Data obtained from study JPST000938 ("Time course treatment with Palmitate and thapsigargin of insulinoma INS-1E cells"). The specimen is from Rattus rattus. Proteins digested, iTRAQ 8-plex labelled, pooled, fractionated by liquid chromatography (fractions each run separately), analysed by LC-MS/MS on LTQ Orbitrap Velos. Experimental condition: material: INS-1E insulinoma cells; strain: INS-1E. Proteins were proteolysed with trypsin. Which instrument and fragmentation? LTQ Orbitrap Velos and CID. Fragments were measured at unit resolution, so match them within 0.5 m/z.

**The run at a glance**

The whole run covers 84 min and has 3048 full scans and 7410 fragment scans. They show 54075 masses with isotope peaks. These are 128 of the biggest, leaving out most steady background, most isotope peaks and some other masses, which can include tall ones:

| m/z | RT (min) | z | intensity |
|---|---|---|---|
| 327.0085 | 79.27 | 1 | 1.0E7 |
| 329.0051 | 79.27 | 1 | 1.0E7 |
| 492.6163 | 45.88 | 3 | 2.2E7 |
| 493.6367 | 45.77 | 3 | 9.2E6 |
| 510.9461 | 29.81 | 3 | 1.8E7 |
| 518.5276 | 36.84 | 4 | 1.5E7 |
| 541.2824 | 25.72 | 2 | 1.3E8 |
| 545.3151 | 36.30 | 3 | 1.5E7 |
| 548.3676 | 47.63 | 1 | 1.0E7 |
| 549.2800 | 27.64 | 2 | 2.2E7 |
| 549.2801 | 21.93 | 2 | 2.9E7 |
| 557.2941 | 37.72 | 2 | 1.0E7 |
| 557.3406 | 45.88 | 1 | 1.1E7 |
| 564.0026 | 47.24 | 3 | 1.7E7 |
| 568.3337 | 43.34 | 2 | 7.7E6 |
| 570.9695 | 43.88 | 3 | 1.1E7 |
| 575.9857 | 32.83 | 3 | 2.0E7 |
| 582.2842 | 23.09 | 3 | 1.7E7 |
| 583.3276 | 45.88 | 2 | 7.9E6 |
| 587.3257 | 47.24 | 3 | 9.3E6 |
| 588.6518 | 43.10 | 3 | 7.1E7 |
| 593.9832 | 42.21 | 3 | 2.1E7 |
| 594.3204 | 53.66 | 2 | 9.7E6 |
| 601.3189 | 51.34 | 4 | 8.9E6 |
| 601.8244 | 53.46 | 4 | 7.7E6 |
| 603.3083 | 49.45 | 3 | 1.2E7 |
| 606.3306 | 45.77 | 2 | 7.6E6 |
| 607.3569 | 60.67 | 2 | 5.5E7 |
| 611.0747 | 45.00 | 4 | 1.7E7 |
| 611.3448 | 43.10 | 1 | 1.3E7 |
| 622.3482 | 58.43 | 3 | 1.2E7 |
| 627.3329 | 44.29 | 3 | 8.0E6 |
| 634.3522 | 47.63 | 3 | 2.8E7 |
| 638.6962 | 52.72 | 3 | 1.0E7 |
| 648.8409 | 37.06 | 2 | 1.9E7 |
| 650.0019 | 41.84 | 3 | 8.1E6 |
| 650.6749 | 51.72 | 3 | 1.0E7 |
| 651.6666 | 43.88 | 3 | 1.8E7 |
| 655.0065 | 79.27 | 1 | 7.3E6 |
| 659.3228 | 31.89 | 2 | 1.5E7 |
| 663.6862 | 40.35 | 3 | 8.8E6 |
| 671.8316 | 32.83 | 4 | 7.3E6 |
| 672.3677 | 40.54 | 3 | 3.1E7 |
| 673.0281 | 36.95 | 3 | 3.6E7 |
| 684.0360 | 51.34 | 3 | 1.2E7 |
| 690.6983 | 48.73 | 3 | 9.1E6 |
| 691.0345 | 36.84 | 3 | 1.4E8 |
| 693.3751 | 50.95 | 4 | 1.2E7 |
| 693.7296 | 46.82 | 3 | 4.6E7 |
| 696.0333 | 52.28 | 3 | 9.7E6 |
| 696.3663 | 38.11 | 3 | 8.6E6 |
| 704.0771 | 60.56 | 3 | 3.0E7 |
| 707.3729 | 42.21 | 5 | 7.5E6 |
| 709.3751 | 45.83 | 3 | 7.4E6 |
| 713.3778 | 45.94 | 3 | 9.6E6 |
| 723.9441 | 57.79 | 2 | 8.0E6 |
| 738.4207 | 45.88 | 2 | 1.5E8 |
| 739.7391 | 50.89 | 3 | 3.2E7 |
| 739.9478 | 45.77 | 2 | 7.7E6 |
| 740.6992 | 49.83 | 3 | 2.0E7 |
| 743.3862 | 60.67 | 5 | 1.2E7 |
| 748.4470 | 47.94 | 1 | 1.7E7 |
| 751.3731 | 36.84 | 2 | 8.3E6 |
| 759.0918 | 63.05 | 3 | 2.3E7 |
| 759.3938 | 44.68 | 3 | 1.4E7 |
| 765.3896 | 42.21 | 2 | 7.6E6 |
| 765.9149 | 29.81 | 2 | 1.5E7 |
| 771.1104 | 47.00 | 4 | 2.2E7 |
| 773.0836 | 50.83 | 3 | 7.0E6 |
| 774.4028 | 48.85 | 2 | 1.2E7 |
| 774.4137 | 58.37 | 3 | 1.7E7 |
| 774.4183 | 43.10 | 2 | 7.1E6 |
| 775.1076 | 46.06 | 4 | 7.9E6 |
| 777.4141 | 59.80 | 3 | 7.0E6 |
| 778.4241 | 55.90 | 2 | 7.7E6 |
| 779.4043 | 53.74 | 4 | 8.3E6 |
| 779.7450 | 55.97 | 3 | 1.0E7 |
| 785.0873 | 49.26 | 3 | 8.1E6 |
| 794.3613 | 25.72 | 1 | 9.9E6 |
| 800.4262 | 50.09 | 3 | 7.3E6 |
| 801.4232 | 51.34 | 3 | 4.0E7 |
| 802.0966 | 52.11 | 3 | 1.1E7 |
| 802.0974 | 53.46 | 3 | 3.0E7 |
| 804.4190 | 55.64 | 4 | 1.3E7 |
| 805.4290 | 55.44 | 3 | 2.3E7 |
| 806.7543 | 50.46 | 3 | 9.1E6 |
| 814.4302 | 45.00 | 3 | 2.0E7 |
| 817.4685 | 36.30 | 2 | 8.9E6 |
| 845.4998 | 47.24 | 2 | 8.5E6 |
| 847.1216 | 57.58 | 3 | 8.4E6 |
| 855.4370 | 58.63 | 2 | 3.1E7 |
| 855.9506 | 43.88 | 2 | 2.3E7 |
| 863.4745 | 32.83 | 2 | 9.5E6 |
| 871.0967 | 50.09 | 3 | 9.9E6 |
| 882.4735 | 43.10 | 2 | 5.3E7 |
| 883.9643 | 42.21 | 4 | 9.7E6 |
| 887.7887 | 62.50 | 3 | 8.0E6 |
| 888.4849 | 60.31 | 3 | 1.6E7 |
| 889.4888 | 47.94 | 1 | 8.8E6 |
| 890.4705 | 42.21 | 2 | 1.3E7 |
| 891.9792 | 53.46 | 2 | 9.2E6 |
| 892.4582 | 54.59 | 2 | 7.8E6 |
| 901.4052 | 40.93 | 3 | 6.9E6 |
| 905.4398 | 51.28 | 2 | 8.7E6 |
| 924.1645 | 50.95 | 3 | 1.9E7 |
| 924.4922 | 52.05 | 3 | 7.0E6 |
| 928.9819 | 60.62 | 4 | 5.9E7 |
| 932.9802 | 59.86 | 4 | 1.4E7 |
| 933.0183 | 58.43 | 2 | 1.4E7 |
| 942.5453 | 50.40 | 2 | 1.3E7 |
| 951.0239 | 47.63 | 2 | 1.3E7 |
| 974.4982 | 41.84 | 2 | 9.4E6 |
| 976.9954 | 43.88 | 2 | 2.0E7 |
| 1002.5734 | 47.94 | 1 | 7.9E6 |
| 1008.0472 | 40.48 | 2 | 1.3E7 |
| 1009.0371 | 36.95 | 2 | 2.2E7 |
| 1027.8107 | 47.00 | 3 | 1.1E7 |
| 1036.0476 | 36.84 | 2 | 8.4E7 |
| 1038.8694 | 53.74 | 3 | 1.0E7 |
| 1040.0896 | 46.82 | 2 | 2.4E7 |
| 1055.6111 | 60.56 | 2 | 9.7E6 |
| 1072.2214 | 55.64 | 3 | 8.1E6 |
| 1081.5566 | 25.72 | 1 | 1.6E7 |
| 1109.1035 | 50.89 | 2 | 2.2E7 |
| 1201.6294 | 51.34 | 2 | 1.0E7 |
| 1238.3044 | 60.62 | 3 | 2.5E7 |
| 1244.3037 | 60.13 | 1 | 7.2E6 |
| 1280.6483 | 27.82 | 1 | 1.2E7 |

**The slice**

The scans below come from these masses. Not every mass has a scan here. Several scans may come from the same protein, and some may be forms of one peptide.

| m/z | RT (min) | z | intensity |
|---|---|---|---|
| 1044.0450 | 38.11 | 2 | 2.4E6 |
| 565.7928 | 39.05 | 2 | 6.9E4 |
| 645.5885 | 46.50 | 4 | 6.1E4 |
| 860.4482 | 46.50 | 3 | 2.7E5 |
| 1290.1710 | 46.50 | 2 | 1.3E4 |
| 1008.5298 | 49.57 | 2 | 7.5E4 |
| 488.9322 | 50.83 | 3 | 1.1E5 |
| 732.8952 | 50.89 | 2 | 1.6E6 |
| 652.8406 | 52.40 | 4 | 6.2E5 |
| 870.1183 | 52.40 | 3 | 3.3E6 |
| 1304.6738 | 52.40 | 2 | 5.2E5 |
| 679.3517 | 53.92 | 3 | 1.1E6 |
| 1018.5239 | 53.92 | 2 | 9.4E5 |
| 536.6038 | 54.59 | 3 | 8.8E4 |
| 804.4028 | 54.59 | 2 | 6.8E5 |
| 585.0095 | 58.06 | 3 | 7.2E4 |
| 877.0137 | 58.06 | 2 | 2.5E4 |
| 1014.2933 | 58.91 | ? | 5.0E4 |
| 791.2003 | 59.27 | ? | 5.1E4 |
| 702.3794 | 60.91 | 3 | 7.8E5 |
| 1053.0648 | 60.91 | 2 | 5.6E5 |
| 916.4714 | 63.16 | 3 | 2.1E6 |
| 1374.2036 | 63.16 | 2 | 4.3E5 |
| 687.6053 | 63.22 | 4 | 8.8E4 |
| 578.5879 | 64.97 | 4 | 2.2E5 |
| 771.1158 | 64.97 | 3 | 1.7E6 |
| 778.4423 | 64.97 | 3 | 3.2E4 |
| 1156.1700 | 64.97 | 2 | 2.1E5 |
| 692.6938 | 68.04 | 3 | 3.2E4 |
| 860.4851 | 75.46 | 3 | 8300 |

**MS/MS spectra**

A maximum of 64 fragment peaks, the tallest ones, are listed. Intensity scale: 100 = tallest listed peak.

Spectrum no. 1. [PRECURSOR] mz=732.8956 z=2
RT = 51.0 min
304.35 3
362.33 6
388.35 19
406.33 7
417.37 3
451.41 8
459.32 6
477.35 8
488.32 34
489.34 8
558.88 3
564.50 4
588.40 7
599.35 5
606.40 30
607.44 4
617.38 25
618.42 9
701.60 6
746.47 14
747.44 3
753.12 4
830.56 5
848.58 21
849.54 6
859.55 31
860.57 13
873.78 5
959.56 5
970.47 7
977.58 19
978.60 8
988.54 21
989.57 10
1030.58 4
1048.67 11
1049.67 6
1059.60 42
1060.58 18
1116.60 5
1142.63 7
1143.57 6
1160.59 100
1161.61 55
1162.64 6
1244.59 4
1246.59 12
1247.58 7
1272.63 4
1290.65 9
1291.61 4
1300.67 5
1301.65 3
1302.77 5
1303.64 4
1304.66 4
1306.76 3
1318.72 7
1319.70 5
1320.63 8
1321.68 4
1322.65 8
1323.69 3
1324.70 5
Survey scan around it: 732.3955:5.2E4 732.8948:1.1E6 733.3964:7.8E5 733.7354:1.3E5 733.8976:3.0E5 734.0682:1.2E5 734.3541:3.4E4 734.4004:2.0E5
Labelled peaks:
304.35 → y2
417.37 → y3
488.32 → y4
617.38 → y5
746.47 → y6
859.55 → y7
988.54 → y8
1059.60 → y9
406.33 → b1
477.35 → b2
606.40 → b3
848.58 → b5
977.58 → b6
1048.67 → b7
1290.65 → b9
599.35 → y5-18
970.47 → y8-18
459.32 → b2-18
588.40 → b3-18
701.60 → b4-18
830.56 → b5-18
959.56 → b6-18
1030.58 → b7-18
1272.63 → b9-18
489.34 → y4 M+1
607.44 → b3 M+1
618.42 → y5 M+1
747.44 → y6 M+1
849.54 → b5 M+1
860.57 → y7 M+1
978.60 → b6 M+1
989.57 → y8 M+1
1049.67 → b7 M+1
1060.58 → y9 M+1
1291.61 → b9 M+1
Peptide call: [iTRAQ8plex]-TAELEEALER - 99%
From: Liprin-alpha-3 (Ppfia3, Q91Z79, Rattus norvegicus)

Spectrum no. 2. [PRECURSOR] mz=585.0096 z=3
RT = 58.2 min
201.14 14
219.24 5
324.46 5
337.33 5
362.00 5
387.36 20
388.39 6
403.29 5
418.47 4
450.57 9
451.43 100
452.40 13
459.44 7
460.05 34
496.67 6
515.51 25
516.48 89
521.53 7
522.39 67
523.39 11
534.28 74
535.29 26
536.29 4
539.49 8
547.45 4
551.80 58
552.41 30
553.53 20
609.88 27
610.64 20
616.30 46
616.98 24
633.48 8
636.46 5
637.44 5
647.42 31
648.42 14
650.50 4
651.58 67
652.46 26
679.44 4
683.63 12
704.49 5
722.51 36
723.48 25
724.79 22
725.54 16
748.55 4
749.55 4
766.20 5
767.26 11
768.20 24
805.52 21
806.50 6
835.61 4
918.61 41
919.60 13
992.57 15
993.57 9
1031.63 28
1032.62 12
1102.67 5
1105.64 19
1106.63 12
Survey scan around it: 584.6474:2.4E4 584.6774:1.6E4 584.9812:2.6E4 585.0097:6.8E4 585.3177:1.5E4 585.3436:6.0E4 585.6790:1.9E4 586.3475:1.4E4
Labelled peaks:
451.43 → y1
522.39 → y2
651.58 → y3
722.51 → y4
362.00 → y4^2
835.61 → y5
418.47 → y5^2
539.49 → y7^2
547.45 → b2
805.52 → b4
918.61 → b5
460.05 → b5^2
1031.63 → b6
516.48 → b6^2
1102.67 → b7
551.80 → b7^2
616.30 → b8^2
633.48 → y3-18
704.49 → y4-18
452.40 → y1 M+1
523.39 → y2 M+1
652.46 → y3 M+1
806.50 → b4 M+1
919.60 → b5 M+1
1032.62 → b6 M+1
Peptide call: [iTRAQ8plex]-EIEELLAEAK[iTRAQ8plex] - 99%
From: BTB/POZ domain-containing adapter for CUL3-mediated RhoA degradation protein 3 (Kctd10, Q7TPL3, Rattus norvegicus)

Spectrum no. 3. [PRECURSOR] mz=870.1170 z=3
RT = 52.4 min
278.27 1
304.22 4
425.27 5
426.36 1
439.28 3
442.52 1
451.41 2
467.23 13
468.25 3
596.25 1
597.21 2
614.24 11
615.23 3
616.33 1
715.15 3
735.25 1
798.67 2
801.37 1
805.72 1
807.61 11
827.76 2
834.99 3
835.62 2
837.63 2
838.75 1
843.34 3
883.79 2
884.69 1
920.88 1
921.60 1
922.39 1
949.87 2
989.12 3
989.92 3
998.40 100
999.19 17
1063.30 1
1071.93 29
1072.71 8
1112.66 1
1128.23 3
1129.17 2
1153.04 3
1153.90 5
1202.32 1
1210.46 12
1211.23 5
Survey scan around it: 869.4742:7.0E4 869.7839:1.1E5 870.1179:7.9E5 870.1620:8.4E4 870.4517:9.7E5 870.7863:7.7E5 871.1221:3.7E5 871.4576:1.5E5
Labelled peaks:
883.79 → y2
834.99 → y9^2
998.40 → y13^2
1071.93 → y14^2
1153.04 → y15^2
1210.46 → y16^2
304.22 → b2
467.23 → b3
614.24 → b4
989.12 → y13-18^2
597.21 → b4-17
439.28 → a3
468.25 → b3 M+1
615.23 → b4 M+1
884.69 → y2 M+1
Peptide call: [Acetyl]-M[Oxidation]NYM[Oxidation]PGTASLIEDIDK[iTRAQ8plex]K[iTRAQ8plex] - 99%
From: U6 snRNA-associated Sm-like protein LSm1 (Lsm1, D3ZWB1, Rattus norvegicus)

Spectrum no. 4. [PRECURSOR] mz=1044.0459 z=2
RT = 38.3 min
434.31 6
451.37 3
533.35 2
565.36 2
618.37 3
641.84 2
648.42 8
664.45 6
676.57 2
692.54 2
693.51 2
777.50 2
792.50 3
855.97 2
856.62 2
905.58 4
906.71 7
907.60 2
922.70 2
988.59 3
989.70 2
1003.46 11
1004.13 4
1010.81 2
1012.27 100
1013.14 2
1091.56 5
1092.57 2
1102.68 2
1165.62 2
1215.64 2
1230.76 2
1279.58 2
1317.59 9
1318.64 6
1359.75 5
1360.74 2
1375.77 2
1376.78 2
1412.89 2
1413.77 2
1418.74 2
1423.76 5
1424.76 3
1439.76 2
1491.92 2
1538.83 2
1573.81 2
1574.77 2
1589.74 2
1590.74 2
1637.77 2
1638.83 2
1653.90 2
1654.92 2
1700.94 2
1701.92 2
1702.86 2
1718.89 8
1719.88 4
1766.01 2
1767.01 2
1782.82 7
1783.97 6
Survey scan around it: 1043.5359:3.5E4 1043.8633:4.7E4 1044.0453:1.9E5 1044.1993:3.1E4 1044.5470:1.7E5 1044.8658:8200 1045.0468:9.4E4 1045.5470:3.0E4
Labelled peaks:
451.37 → y1
565.36 → y2
693.51 → y3
792.50 → y4
906.71 → y5
533.35 → b2
648.42 → b3
777.50 → b4
905.58 → b5
676.57 → y3-17
907.60 → y5 M+1
Peptide call: [iTRAQ8plex]-EVDEQM[Dioxidation]LNVQNK[iTRAQ8plex] - 40%; none of these - 60%
From: Tubulin beta-5 chain (Tubb5, P69897, Rattus norvegicus) (or a close relative), if the peptide is right

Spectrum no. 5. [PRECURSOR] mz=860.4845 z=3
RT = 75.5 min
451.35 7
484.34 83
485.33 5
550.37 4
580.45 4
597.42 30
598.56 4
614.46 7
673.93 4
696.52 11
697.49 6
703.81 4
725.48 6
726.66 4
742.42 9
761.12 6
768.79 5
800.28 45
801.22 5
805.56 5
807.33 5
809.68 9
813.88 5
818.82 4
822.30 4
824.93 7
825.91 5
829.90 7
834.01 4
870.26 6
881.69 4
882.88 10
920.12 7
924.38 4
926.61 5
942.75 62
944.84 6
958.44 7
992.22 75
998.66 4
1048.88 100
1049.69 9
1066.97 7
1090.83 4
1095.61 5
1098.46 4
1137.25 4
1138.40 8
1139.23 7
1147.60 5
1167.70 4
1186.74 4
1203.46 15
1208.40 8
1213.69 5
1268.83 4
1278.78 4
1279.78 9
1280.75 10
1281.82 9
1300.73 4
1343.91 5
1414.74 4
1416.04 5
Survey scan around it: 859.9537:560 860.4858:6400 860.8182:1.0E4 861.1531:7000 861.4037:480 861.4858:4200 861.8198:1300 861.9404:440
Labelled peaks:
484.34 → y4
597.42 → y5
696.52 → y6
809.68 → y7
1213.69 → y10
1300.73 → y11
800.28 → y14^2
881.69 → b5
1095.61 → b7
1208.40 → b8
1279.78 → b9
942.75 → b14^2
992.22 → b15^2
1048.88 → b16^2
1203.46 → b19^2
580.45 → y5-17
485.33 → y4 M+1
598.56 → y5 M+1
697.49 → y6 M+1
Peptide call: [iTRAQ8plex]-VGQYEVDLASFEQLVLPVLR - 99%
From: Nucleoside-triphosphatase, cancer-related (Ntpcr, A0A8I6GIM3, Rattus norvegicus)

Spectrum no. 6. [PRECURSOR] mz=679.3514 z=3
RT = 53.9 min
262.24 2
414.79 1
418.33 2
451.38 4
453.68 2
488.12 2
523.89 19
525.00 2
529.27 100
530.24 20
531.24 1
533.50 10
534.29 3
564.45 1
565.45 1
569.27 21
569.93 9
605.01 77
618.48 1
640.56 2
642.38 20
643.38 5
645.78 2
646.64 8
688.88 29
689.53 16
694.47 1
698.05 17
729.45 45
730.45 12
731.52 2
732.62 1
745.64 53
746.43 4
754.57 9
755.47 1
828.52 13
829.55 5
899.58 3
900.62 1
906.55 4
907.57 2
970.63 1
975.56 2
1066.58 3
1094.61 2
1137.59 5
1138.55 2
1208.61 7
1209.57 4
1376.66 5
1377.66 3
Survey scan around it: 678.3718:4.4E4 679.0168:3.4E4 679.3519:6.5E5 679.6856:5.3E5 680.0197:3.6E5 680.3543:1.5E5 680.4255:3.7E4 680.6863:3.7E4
Labelled peaks:
529.27 → y4
642.38 → y5
729.45 → y6
828.52 → y7
899.58 → y8
970.63 → y9
418.33 → b1
533.50 → b2
906.55 → b5
1066.58 → b6
1137.59 → b7
569.27 → b7^2
1208.61 → b8
605.01 → b8^2
698.05 → b10^2
754.57 → b11^2
1376.66 → b10-18
688.88 → b10-18^2
745.64 → b11-18^2
530.24 → y4 M+1
643.38 → y5 M+1
730.45 → y6 M+1
829.55 → y7 M+1
900.62 → y8 M+1
907.57 → b5 M+1
1138.55 → b7 M+1
1209.57 → b8 M+1
1377.66 → b10-18 M+1
Peptide call: [iTRAQ8plex]-LDEPFC[Carbamidomethyl]AAVSIPQER - 99%
From: von Willebrand factor A domain containing 5B2 (Vwa5b2, D4A7U5, Rattus norvegicus)

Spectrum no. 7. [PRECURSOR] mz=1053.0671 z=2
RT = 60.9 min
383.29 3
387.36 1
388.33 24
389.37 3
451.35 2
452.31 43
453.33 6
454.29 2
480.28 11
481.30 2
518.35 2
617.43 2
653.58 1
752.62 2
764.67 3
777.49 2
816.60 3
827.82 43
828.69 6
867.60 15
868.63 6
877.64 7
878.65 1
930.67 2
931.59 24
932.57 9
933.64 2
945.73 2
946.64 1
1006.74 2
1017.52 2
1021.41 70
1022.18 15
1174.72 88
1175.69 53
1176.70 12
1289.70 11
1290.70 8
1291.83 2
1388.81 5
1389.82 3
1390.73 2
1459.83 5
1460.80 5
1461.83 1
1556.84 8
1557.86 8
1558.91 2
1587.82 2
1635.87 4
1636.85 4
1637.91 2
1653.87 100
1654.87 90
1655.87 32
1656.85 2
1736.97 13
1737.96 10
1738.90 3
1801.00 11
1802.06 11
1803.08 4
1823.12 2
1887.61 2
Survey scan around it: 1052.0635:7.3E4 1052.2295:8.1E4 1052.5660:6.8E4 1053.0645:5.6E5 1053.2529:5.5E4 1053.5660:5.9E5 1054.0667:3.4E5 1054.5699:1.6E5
Labelled peaks:
518.35 → y4
617.43 → y5
764.67 → y6
877.64 → y7
1174.72 → y10
1289.70 → y11
1388.81 → y12
1459.83 → y13
1556.84 → y14
1653.87 → y15
827.82 → y15^2
452.31 → b1
816.60 → b5
931.59 → b6
1802.06 → b14
388.33 → y3-17
1635.87 → y15-18
389.37 → y3-17 M+1
453.33 → b1 M+1
878.65 → y7 M+1
932.57 → b6 M+1
1175.69 → y10 M+1
1290.70 → y11 M+1
1389.82 → y12 M+1
1557.86 → y14 M+1
1654.87 → y15 M+1
1803.08 → b14 M+1
Peptide call: [iTRAQ8plex]-M[Oxidation]PPAVDPAELFVLTER - 99%
From: Small ribosomal subunit protein mS26 (Mrps26, Q9EPJ3, Rattus norvegicus)

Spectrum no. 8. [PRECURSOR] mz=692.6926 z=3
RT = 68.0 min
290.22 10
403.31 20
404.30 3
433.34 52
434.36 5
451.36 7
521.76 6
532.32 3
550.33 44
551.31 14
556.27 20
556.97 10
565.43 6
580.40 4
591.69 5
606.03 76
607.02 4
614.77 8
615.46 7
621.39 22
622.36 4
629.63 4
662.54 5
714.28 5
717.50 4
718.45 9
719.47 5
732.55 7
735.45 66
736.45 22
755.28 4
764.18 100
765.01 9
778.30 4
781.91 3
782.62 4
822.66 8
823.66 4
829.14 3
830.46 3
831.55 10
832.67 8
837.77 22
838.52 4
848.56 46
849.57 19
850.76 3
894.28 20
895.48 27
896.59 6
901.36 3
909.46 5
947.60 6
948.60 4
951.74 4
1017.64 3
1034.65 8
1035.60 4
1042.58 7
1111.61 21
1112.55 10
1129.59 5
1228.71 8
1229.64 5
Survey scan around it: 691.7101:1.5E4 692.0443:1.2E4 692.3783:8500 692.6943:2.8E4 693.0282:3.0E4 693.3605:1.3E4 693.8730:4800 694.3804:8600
Labelled peaks:
290.22 → y2
403.31 → y3
550.33 → y4
621.39 → y5
735.45 → y6
848.56 → y7
947.60 → y8
1034.65 → y9
822.66 → y14^2
433.34 → b1
732.55 → b4
895.48 → b5
1042.58 → b6
1129.59 → b7
565.43 → b7^2
1228.71 → b8
614.77 → b8^2
764.18 → b11^2
837.77 → b12^2
894.28 → b13^2
951.74 → b14^2
532.32 → y4-18
717.50 → y6-18
718.45 → y6-17
831.55 → y7-17
1017.64 → y9-17
1111.61 → b7-18
556.27 → b7-18^2
606.03 → b8-18^2
404.30 → y3 M+1
434.36 → b1 M+1
551.31 → y4 M+1
622.36 → y5 M+1
736.45 → y6 M+1
849.57 → y7 M+1
896.59 → b5 M+1
948.60 → y8 M+1
1035.60 → y9 M+1
1112.55 → b7-18 M+1
1229.64 → b8 M+1
Peptide call: [iTRAQ8plex]-QPDSYFSVLNAFLDR - 99%
From: Cysteine protease ATG4B (Atg4b, A0A0G2QC33, Rattus norvegicus)

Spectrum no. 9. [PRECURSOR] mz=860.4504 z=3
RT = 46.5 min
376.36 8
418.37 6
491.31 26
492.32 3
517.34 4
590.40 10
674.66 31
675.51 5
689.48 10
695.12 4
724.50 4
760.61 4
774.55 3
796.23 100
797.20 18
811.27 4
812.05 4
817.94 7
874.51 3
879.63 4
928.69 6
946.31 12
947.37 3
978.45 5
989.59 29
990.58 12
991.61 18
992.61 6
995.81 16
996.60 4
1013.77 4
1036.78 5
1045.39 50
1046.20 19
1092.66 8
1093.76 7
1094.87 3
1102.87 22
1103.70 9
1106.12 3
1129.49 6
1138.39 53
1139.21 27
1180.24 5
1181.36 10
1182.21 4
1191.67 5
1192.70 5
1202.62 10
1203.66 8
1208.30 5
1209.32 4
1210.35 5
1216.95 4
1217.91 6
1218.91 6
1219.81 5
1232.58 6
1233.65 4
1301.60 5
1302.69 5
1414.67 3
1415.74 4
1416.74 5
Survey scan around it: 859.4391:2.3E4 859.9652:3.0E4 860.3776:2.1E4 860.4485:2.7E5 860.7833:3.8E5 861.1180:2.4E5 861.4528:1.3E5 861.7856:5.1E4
Labelled peaks:
724.50 → y6
991.61 → y9
1092.66 → y10
1191.67 → y11
674.66 → y12^2
796.23 → y15^2
946.31 → y18^2
995.81 → y19^2
1045.39 → y20^2
1102.87 → y21^2
376.36 → b1
491.31 → b2
590.40 → b3
689.48 → b4
874.51 → b6
989.59 → b7
1232.58 → b10
695.12 → b11^2
928.69 → b16^2
1013.77 → b18^2
1138.39 → b20^2
492.32 → b2 M+1
990.58 → b7 M+1
992.61 → y9 M+1
1093.76 → y10 M+1
1192.70 → y11 M+1
1233.65 → b10 M+1
Peptide call: [iTRAQ8plex]-ADVVANDAGDRVTPAVVAYSER - 99%
From: Heat shock 70 kDa protein 14 (Hspa14, Q6AYB4, Rattus norvegicus)

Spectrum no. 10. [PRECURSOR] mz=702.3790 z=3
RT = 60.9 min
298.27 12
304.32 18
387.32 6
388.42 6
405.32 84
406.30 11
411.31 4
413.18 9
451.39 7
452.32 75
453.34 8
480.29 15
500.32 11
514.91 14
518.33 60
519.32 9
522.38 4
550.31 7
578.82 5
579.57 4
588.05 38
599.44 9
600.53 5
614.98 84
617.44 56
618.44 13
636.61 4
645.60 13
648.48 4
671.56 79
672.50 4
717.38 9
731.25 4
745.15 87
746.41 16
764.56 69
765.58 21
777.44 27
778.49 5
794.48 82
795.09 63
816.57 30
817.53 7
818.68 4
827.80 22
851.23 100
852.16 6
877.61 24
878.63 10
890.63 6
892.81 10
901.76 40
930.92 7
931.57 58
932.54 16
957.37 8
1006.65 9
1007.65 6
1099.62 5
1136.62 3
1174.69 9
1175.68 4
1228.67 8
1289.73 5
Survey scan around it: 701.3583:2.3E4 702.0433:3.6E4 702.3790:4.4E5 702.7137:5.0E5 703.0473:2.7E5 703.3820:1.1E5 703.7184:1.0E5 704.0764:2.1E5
Same neutral mass as scan 7, in a different charge state and at about the same time. The peaks in common include that scan's b6, y4, y5, y6, y7, y10, y11 and y15^2.
Labelled peaks:
304.32 → y2
405.32 → y3
518.33 → y4
617.44 → y5
764.56 → y6
877.61 → y7
1006.65 → y8
1174.69 → y10
588.05 → y10^2
1289.73 → y11
645.60 → y11^2
827.80 → y15^2
452.32 → b1
717.38 → b4
816.57 → b5
931.57 → b6
514.91 → b7^2
1099.62 → b8
550.31 → b8^2
1228.67 → b9
614.98 → b9^2
671.56 → b10^2
745.15 → b11^2
794.48 → b12^2
851.23 → b13^2
901.76 → b14^2
387.32 → y3-18
500.32 → y4-18
599.44 → y5-18
746.41 → y6-18
636.61 → y11-18^2
892.81 → b14-18^2
406.30 → y3 M+1
453.34 → b1 M+1
519.32 → y4 M+1
765.58 → y6 M+1
817.53 → b5 M+1
878.63 → y7 M+1
932.54 → b6 M+1
1007.65 → y8 M+1
1175.68 → y10 M+1
Peptide call: [iTRAQ8plex]-M[Oxidation]PPAVDPAELFVLTER - 99%
From: Small ribosomal subunit protein mS26 (Mrps26, Q9EPJ3, Rattus norvegicus)

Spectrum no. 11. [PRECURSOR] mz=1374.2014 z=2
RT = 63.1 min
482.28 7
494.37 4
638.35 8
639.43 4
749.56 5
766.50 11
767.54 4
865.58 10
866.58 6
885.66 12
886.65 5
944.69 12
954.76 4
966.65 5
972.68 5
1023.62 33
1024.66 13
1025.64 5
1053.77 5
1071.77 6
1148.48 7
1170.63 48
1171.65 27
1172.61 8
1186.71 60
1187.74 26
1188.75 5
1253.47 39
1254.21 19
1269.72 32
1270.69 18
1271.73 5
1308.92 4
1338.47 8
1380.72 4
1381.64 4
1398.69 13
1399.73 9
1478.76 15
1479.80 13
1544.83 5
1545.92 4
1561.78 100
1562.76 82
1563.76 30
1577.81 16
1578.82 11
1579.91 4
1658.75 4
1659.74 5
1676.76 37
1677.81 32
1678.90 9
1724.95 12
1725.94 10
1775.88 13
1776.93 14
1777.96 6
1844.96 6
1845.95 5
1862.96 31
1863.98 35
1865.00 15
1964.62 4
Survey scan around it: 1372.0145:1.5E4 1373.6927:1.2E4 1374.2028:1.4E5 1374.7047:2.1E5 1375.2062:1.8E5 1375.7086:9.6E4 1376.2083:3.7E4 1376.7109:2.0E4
Labelled peaks:
482.28 → y3
638.35 → y5
766.50 → y6
865.58 → y7
966.65 → y8
1023.62 → y9
1170.63 → y10
1269.72 → y11
1398.69 → y12
1561.78 → y13
1676.76 → y14
1775.88 → y15
1862.96 → y16
1253.47 → y19^2
885.66 → b5
972.68 → b6
1071.77 → b7
1186.71 → b8
1478.76 → b10
1577.81 → b11
1724.95 → b12
1380.72 → y12-18
1544.83 → y13-17
1658.75 → y14-18
1844.96 → y16-18
1053.77 → b7-18
944.69 → a6
639.43 → y5 M+1
767.54 → y6 M+1
866.58 → y7 M+1
886.65 → b5 M+1
1024.66 → y9 M+1
1171.65 → y10 M+1
1187.74 → b8 M+1
1270.69 → y11 M+1
1399.73 → y12 M+1
1479.80 → b10 M+1
1545.92 → y13-17 M+1
1562.76 → y13 M+1
1578.82 → b11 M+1
1677.81 → y14 M+1
1725.94 → b12 M+1
1776.93 → y15 M+1
1863.98 → y16 M+1
Peptide call: [Acetyl]-AEPLK[iTRAQ8plex]SVDYEVFGTVQGVC[Carbamidomethyl]FR - 99%
From: Acylphosphatase-2 (Acyp2, P35745, Rattus norvegicus)

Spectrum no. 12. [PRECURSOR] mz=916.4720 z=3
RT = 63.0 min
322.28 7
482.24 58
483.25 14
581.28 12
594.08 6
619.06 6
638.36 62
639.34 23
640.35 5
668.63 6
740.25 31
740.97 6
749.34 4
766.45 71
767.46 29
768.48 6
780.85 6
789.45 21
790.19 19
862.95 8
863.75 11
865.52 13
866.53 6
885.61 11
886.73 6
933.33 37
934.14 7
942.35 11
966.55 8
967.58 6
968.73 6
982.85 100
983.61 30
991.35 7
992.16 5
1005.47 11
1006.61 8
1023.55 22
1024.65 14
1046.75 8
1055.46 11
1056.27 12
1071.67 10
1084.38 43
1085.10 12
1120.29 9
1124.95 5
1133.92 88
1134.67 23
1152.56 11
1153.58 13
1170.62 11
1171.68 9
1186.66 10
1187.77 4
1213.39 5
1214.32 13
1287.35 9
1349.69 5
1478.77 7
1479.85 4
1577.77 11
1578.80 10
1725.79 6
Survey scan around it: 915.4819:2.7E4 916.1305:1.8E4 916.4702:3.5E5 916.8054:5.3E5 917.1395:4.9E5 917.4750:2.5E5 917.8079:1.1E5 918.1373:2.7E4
Same neutral mass as scan 11, at another charge and at about the same time. The peaks in common include that scan's b11, y3, y5, y6, y7, y8, y9 and y10.
Labelled peaks:
322.28 → y2
482.24 → y3
581.28 → y4
638.36 → y5
766.45 → y6
865.52 → y7
966.55 → y8
1023.55 → y9
1170.62 → y10
885.61 → b5
1071.67 → b7
1186.66 → b8
594.08 → b8^2
1349.69 → b9
1478.77 → b10
740.25 → b10^2
1577.77 → b11
789.45 → b11^2
862.95 → b12^2
942.35 → b14^2
1055.46 → b16^2
1084.38 → b17^2
1133.92 → b18^2
1287.35 → b20^2
749.34 → y6-17
1005.47 → y9-18
1152.56 → y10-18
1153.58 → y10-17
982.85 → b15-18^2
1046.75 → b16-18^2
483.25 → y3 M+1
639.34 → y5 M+1
767.46 → y6 M+1
866.53 → y7 M+1
886.73 → b5 M+1
967.58 → y8 M+1
1006.61 → y9-18 M+1
1024.65 → y9 M+1
1171.68 → y10 M+1
1187.77 → b8 M+1
1479.85 → b10 M+1
1578.80 → b11 M+1
Peptide call: [Acetyl]-AEPLK[iTRAQ8plex]SVDYEVFGTVQGVC[Carbamidomethyl]FR - 99%
From: Acylphosphatase-2 (Acyp2, P35745, Rattus norvegicus)

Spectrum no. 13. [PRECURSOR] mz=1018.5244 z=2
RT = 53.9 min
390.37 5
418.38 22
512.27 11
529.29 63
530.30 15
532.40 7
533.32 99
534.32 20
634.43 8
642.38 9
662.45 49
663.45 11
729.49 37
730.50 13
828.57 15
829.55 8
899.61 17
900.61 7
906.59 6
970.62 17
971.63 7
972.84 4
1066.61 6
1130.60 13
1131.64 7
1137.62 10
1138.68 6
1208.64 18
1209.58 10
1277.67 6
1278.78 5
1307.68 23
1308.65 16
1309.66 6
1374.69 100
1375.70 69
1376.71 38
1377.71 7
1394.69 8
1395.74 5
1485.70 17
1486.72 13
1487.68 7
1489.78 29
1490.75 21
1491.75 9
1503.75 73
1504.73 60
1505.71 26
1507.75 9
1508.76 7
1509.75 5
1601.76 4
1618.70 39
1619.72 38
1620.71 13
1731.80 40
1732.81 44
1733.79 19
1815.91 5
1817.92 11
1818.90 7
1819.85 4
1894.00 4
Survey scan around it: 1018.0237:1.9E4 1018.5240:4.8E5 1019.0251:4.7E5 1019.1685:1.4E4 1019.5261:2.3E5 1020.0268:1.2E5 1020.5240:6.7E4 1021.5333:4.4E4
The same neutral mass as scan 6, at another charge and at about the same time. Shared peaks include that scan's b7, b8, y4, y5, y6, y7, y8 and y9.
Labelled peaks:
529.29 → y4
642.38 → y5
729.49 → y6
828.57 → y7
899.61 → y8
970.62 → y9
1130.60 → y10
1277.67 → y11
1374.69 → y12
1503.75 → y13
1618.70 → y14
418.38 → b1
533.32 → b2
662.45 → b3
906.59 → b5
1066.61 → b6
1137.62 → b7
1208.64 → b8
1307.68 → b9
1394.69 → b10
1507.75 → b11
512.27 → y4-17
1485.70 → y13-18
1601.76 → y14-17
1489.78 → b11-18
390.37 → a1
634.43 → a3
530.30 → y4 M+1
534.32 → b2 M+1
663.45 → b3 M+1
730.50 → y6 M+1
829.55 → y7 M+1
900.61 → y8 M+1
971.63 → y9 M+1
1131.64 → y10 M+1
1138.68 → b7 M+1
1209.58 → b8 M+1
1278.78 → y11 M+1
1308.65 → b9 M+1
1375.70 → y12 M+1
1395.74 → b10 M+1
1486.72 → y13-18 M+1
1490.75 → b11-18 M+1
1504.73 → y13 M+1
1508.76 → b11 M+1
1619.72 → y14 M+1
Peptide call: [iTRAQ8plex]-LDEPFC[Carbamidomethyl]AAVSIPQER - 99%
From: von Willebrand factor A domain containing 5B2 (Vwa5b2, D4A7U5, Rattus norvegicus)

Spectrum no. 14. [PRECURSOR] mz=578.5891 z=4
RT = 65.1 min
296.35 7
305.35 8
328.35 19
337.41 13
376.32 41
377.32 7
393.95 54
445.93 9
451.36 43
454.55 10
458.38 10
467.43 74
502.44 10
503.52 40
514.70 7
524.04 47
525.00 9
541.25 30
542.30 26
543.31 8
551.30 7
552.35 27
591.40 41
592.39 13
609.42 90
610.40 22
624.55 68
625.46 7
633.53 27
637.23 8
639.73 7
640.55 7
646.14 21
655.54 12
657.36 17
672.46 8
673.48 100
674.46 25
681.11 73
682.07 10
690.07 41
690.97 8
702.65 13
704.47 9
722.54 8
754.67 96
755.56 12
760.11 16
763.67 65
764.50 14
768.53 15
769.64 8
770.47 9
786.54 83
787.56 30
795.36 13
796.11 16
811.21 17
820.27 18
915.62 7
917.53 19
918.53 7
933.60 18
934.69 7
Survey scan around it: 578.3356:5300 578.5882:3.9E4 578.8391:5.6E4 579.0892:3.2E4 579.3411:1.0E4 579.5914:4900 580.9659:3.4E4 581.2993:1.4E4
Labelled peaks:
451.36 → y1
552.35 → y2
609.42 → y3
305.35 → y3^2
722.54 → y4
633.53 → y9^2
690.07 → y10^2
763.67 → y11^2
820.27 → y12^2
376.32 → b1
673.48 → b4
786.54 → b5
933.60 → b6
646.14 → b9^2
702.65 → b10^2
760.11 → b11^2
704.47 → y4-18
655.54 → b4-18
768.53 → b5-18
915.62 → b6-18
377.32 → b1 M+1
610.40 → y3 M+1
674.46 → b4 M+1
769.64 → b5-18 M+1
787.56 → b5 M+1
934.69 → b6 M+1
Peptide call: [iTRAQ8plex]-APSIIFIDELDAIGTK[iTRAQ8plex] - 99%
From: 26S proteasome regulatory subunit 6A (Psmc3, Q63569, Rattus norvegicus)

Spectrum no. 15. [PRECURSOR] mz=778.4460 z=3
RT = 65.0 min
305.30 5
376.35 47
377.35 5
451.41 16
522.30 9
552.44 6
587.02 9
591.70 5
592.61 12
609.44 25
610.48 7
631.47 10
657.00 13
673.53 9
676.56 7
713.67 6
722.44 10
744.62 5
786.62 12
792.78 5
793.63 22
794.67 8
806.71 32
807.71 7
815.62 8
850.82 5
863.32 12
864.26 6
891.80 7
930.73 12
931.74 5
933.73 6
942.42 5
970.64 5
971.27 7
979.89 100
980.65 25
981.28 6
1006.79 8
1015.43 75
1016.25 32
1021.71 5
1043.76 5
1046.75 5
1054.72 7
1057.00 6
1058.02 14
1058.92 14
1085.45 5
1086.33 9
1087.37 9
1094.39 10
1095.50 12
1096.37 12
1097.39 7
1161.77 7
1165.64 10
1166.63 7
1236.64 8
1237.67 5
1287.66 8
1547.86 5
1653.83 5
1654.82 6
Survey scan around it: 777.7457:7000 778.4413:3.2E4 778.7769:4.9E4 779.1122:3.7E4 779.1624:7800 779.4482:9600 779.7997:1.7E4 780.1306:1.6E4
Relative to scan 14, this peptide measures about 21.99 Da heavier. Shared peaks include that scan's b4, b5, b6, y1, y2, y3, y3^2 and y4. Moved by the same mass, divided by the ion's charge: that scan's b9^2 to 657.00, b10^2 to 713.67.
Labelled peaks:
451.41 → y1
552.44 → y2
609.44 → y3
305.30 → y3^2
722.44 → y4
793.63 → y5
1021.71 → y7
587.02 → y8^2
1287.66 → y9
1547.86 → y11
979.89 → y15^2
376.35 → b1
673.53 → b4
786.62 → b5
933.73 → b6
1046.75 → b7
1161.77 → b8
657.00 → b9^2
713.67 → b10^2
806.71 → b12^2
863.32 → b13^2
891.80 → b14^2
970.64 → y15-18^2
377.35 → b1 M+1
610.48 → y3 M+1
794.67 → y5 M+1
Peptide call: [iTRAQ8plex]-APSIIFIDELDAIGTK[iTRAQ8plex], carrying a sodium ion in place of a proton (+21.982 Da) at an undetermined site - 90%
From: 26S proteasome regulatory subunit 6A (Psmc3, Q63569, Rattus norvegicus)

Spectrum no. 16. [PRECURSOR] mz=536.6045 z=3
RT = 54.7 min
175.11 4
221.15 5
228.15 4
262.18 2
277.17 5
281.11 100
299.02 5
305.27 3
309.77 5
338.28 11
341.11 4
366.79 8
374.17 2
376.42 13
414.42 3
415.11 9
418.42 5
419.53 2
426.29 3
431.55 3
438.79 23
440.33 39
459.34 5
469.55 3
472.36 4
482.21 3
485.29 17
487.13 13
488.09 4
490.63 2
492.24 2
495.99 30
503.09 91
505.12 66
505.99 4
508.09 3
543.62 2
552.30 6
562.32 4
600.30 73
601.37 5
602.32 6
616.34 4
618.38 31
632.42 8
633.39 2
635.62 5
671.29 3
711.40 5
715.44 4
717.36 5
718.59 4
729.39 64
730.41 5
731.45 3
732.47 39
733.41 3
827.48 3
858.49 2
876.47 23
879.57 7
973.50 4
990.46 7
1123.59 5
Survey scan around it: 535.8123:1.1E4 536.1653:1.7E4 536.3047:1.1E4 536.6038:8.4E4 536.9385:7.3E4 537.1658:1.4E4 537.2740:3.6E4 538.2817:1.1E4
Labelled peaks:
175.11 → y1
338.28 → y2
485.29 → y3
600.30 → y4
729.39 → y5
876.47 → y6
438.79 → y6^2
990.46 → y7
495.99 → y7^2
552.30 → y8^2
376.42 → b1
618.38 → b3
732.47 → b4
879.57 → b5
440.33 → b5^2
505.12 → b6^2
1123.59 → b7
562.32 → b7^2
717.36 → b9^2
711.40 → y5-18
973.50 → y7-17
715.44 → b4-17
487.13 → y7-18^2 or y7-17^2
601.37 → y4 M+1
730.41 → y5 M+1
733.41 → b4 M+1
Peptide call: [iTRAQ8plex]-AELNFEDFYR - 99%
From: Calcium uptake protein 3, mitochondrial (Micu3, A0A8I6A2H6, Rattus norvegicus)

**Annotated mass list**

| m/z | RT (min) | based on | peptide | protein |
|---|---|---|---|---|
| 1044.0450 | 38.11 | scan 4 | [iTRAQ8plex]-EVDEQM[Dioxidation]LNVQNK[iTRAQ8plex] (only a guess) | Tubb5 (or a close relative), if the peptide is right |
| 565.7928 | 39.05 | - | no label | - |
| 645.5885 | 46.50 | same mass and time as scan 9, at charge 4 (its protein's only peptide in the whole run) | [iTRAQ8plex]-ADVVANDAGDRVTPAVVAYSER | Hspa14 (rests on one peptide) |
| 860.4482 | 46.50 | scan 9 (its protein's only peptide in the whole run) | [iTRAQ8plex]-ADVVANDAGDRVTPAVVAYSER | Hspa14 (rests on one peptide) |
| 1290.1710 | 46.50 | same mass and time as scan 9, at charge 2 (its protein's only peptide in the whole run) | [iTRAQ8plex]-ADVVANDAGDRVTPAVVAYSER | Hspa14 (rests on one peptide) |
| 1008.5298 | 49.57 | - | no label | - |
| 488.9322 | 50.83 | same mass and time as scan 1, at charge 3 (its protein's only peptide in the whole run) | [iTRAQ8plex]-TAELEEALER | Ppfia3 (rests on one peptide) |
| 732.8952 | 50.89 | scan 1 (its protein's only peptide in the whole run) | [iTRAQ8plex]-TAELEEALER | Ppfia3 (rests on one peptide) |
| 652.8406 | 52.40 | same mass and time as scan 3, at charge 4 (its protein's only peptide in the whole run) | [Acetyl]-M[Oxidation]NYM[Oxidation]PGTASLIEDIDK[iTRAQ8plex]K[iTRAQ8plex] | Lsm1 (rests on one peptide) |
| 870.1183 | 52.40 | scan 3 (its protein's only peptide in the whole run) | [Acetyl]-M[Oxidation]NYM[Oxidation]PGTASLIEDIDK[iTRAQ8plex]K[iTRAQ8plex] | Lsm1 (rests on one peptide) |
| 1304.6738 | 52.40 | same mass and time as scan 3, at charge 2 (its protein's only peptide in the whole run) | [Acetyl]-M[Oxidation]NYM[Oxidation]PGTASLIEDIDK[iTRAQ8plex]K[iTRAQ8plex] | Lsm1 (rests on one peptide) |
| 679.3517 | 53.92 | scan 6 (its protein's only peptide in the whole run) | [iTRAQ8plex]-LDEPFC[Carbamidomethyl]AAVSIPQER | Vwa5b2 (rests on one peptide) |
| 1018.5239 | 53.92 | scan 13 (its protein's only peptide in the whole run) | [iTRAQ8plex]-LDEPFC[Carbamidomethyl]AAVSIPQER | Vwa5b2 (rests on one peptide) |
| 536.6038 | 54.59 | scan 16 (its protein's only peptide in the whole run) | [iTRAQ8plex]-AELNFEDFYR | Micu3 (rests on one peptide) |
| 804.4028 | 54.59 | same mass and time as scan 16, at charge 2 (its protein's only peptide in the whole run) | [iTRAQ8plex]-AELNFEDFYR | Micu3 (rests on one peptide) |
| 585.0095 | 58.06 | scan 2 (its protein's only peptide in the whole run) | [iTRAQ8plex]-EIEELLAEAK[iTRAQ8plex] | Kctd10 (rests on one peptide) |
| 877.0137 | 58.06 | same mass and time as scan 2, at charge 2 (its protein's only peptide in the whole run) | [iTRAQ8plex]-EIEELLAEAK[iTRAQ8plex] | Kctd10 (rests on one peptide) |
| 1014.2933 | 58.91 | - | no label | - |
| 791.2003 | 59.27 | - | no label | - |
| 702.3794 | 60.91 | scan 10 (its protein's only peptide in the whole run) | [iTRAQ8plex]-M[Oxidation]PPAVDPAELFVLTER | Mrps26 (rests on one peptide) |
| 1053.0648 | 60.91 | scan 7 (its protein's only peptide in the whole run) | [iTRAQ8plex]-M[Oxidation]PPAVDPAELFVLTER | Mrps26 (rests on one peptide) |
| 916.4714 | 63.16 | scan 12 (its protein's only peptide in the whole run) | [Acetyl]-AEPLK[iTRAQ8plex]SVDYEVFGTVQGVC[Carbamidomethyl]FR | Acyp2 (rests on one peptide) |
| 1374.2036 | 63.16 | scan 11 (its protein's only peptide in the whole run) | [Acetyl]-AEPLK[iTRAQ8plex]SVDYEVFGTVQGVC[Carbamidomethyl]FR | Acyp2 (rests on one peptide) |
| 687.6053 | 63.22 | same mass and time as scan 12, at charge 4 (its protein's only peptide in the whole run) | [Acetyl]-AEPLK[iTRAQ8plex]SVDYEVFGTVQGVC[Carbamidomethyl]FR | Acyp2 (rests on one peptide) |
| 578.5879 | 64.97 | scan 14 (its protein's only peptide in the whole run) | [iTRAQ8plex]-APSIIFIDELDAIGTK[iTRAQ8plex] | Psmc3 (rests on one peptide) |
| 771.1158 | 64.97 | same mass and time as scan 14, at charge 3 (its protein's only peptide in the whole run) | [iTRAQ8plex]-APSIIFIDELDAIGTK[iTRAQ8plex] | Psmc3 (rests on one peptide) |
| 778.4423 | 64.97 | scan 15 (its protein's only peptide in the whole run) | [iTRAQ8plex]-APSIIFIDELDAIGTK[iTRAQ8plex], carrying a sodium ion in place of a proton (+21.982 Da) at an undetermined site | Psmc3 (rests on one peptide) |
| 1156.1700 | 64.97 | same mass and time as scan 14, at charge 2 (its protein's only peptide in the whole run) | [iTRAQ8plex]-APSIIFIDELDAIGTK[iTRAQ8plex] | Psmc3 (rests on one peptide) |
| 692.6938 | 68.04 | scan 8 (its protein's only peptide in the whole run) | [iTRAQ8plex]-QPDSYFSVLNAFLDR | Atg4b (rests on one peptide) |
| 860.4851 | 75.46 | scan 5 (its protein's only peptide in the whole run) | [iTRAQ8plex]-VGQYEVDLASFEQLVLPVLR | Ntpcr (rests on one peptide) |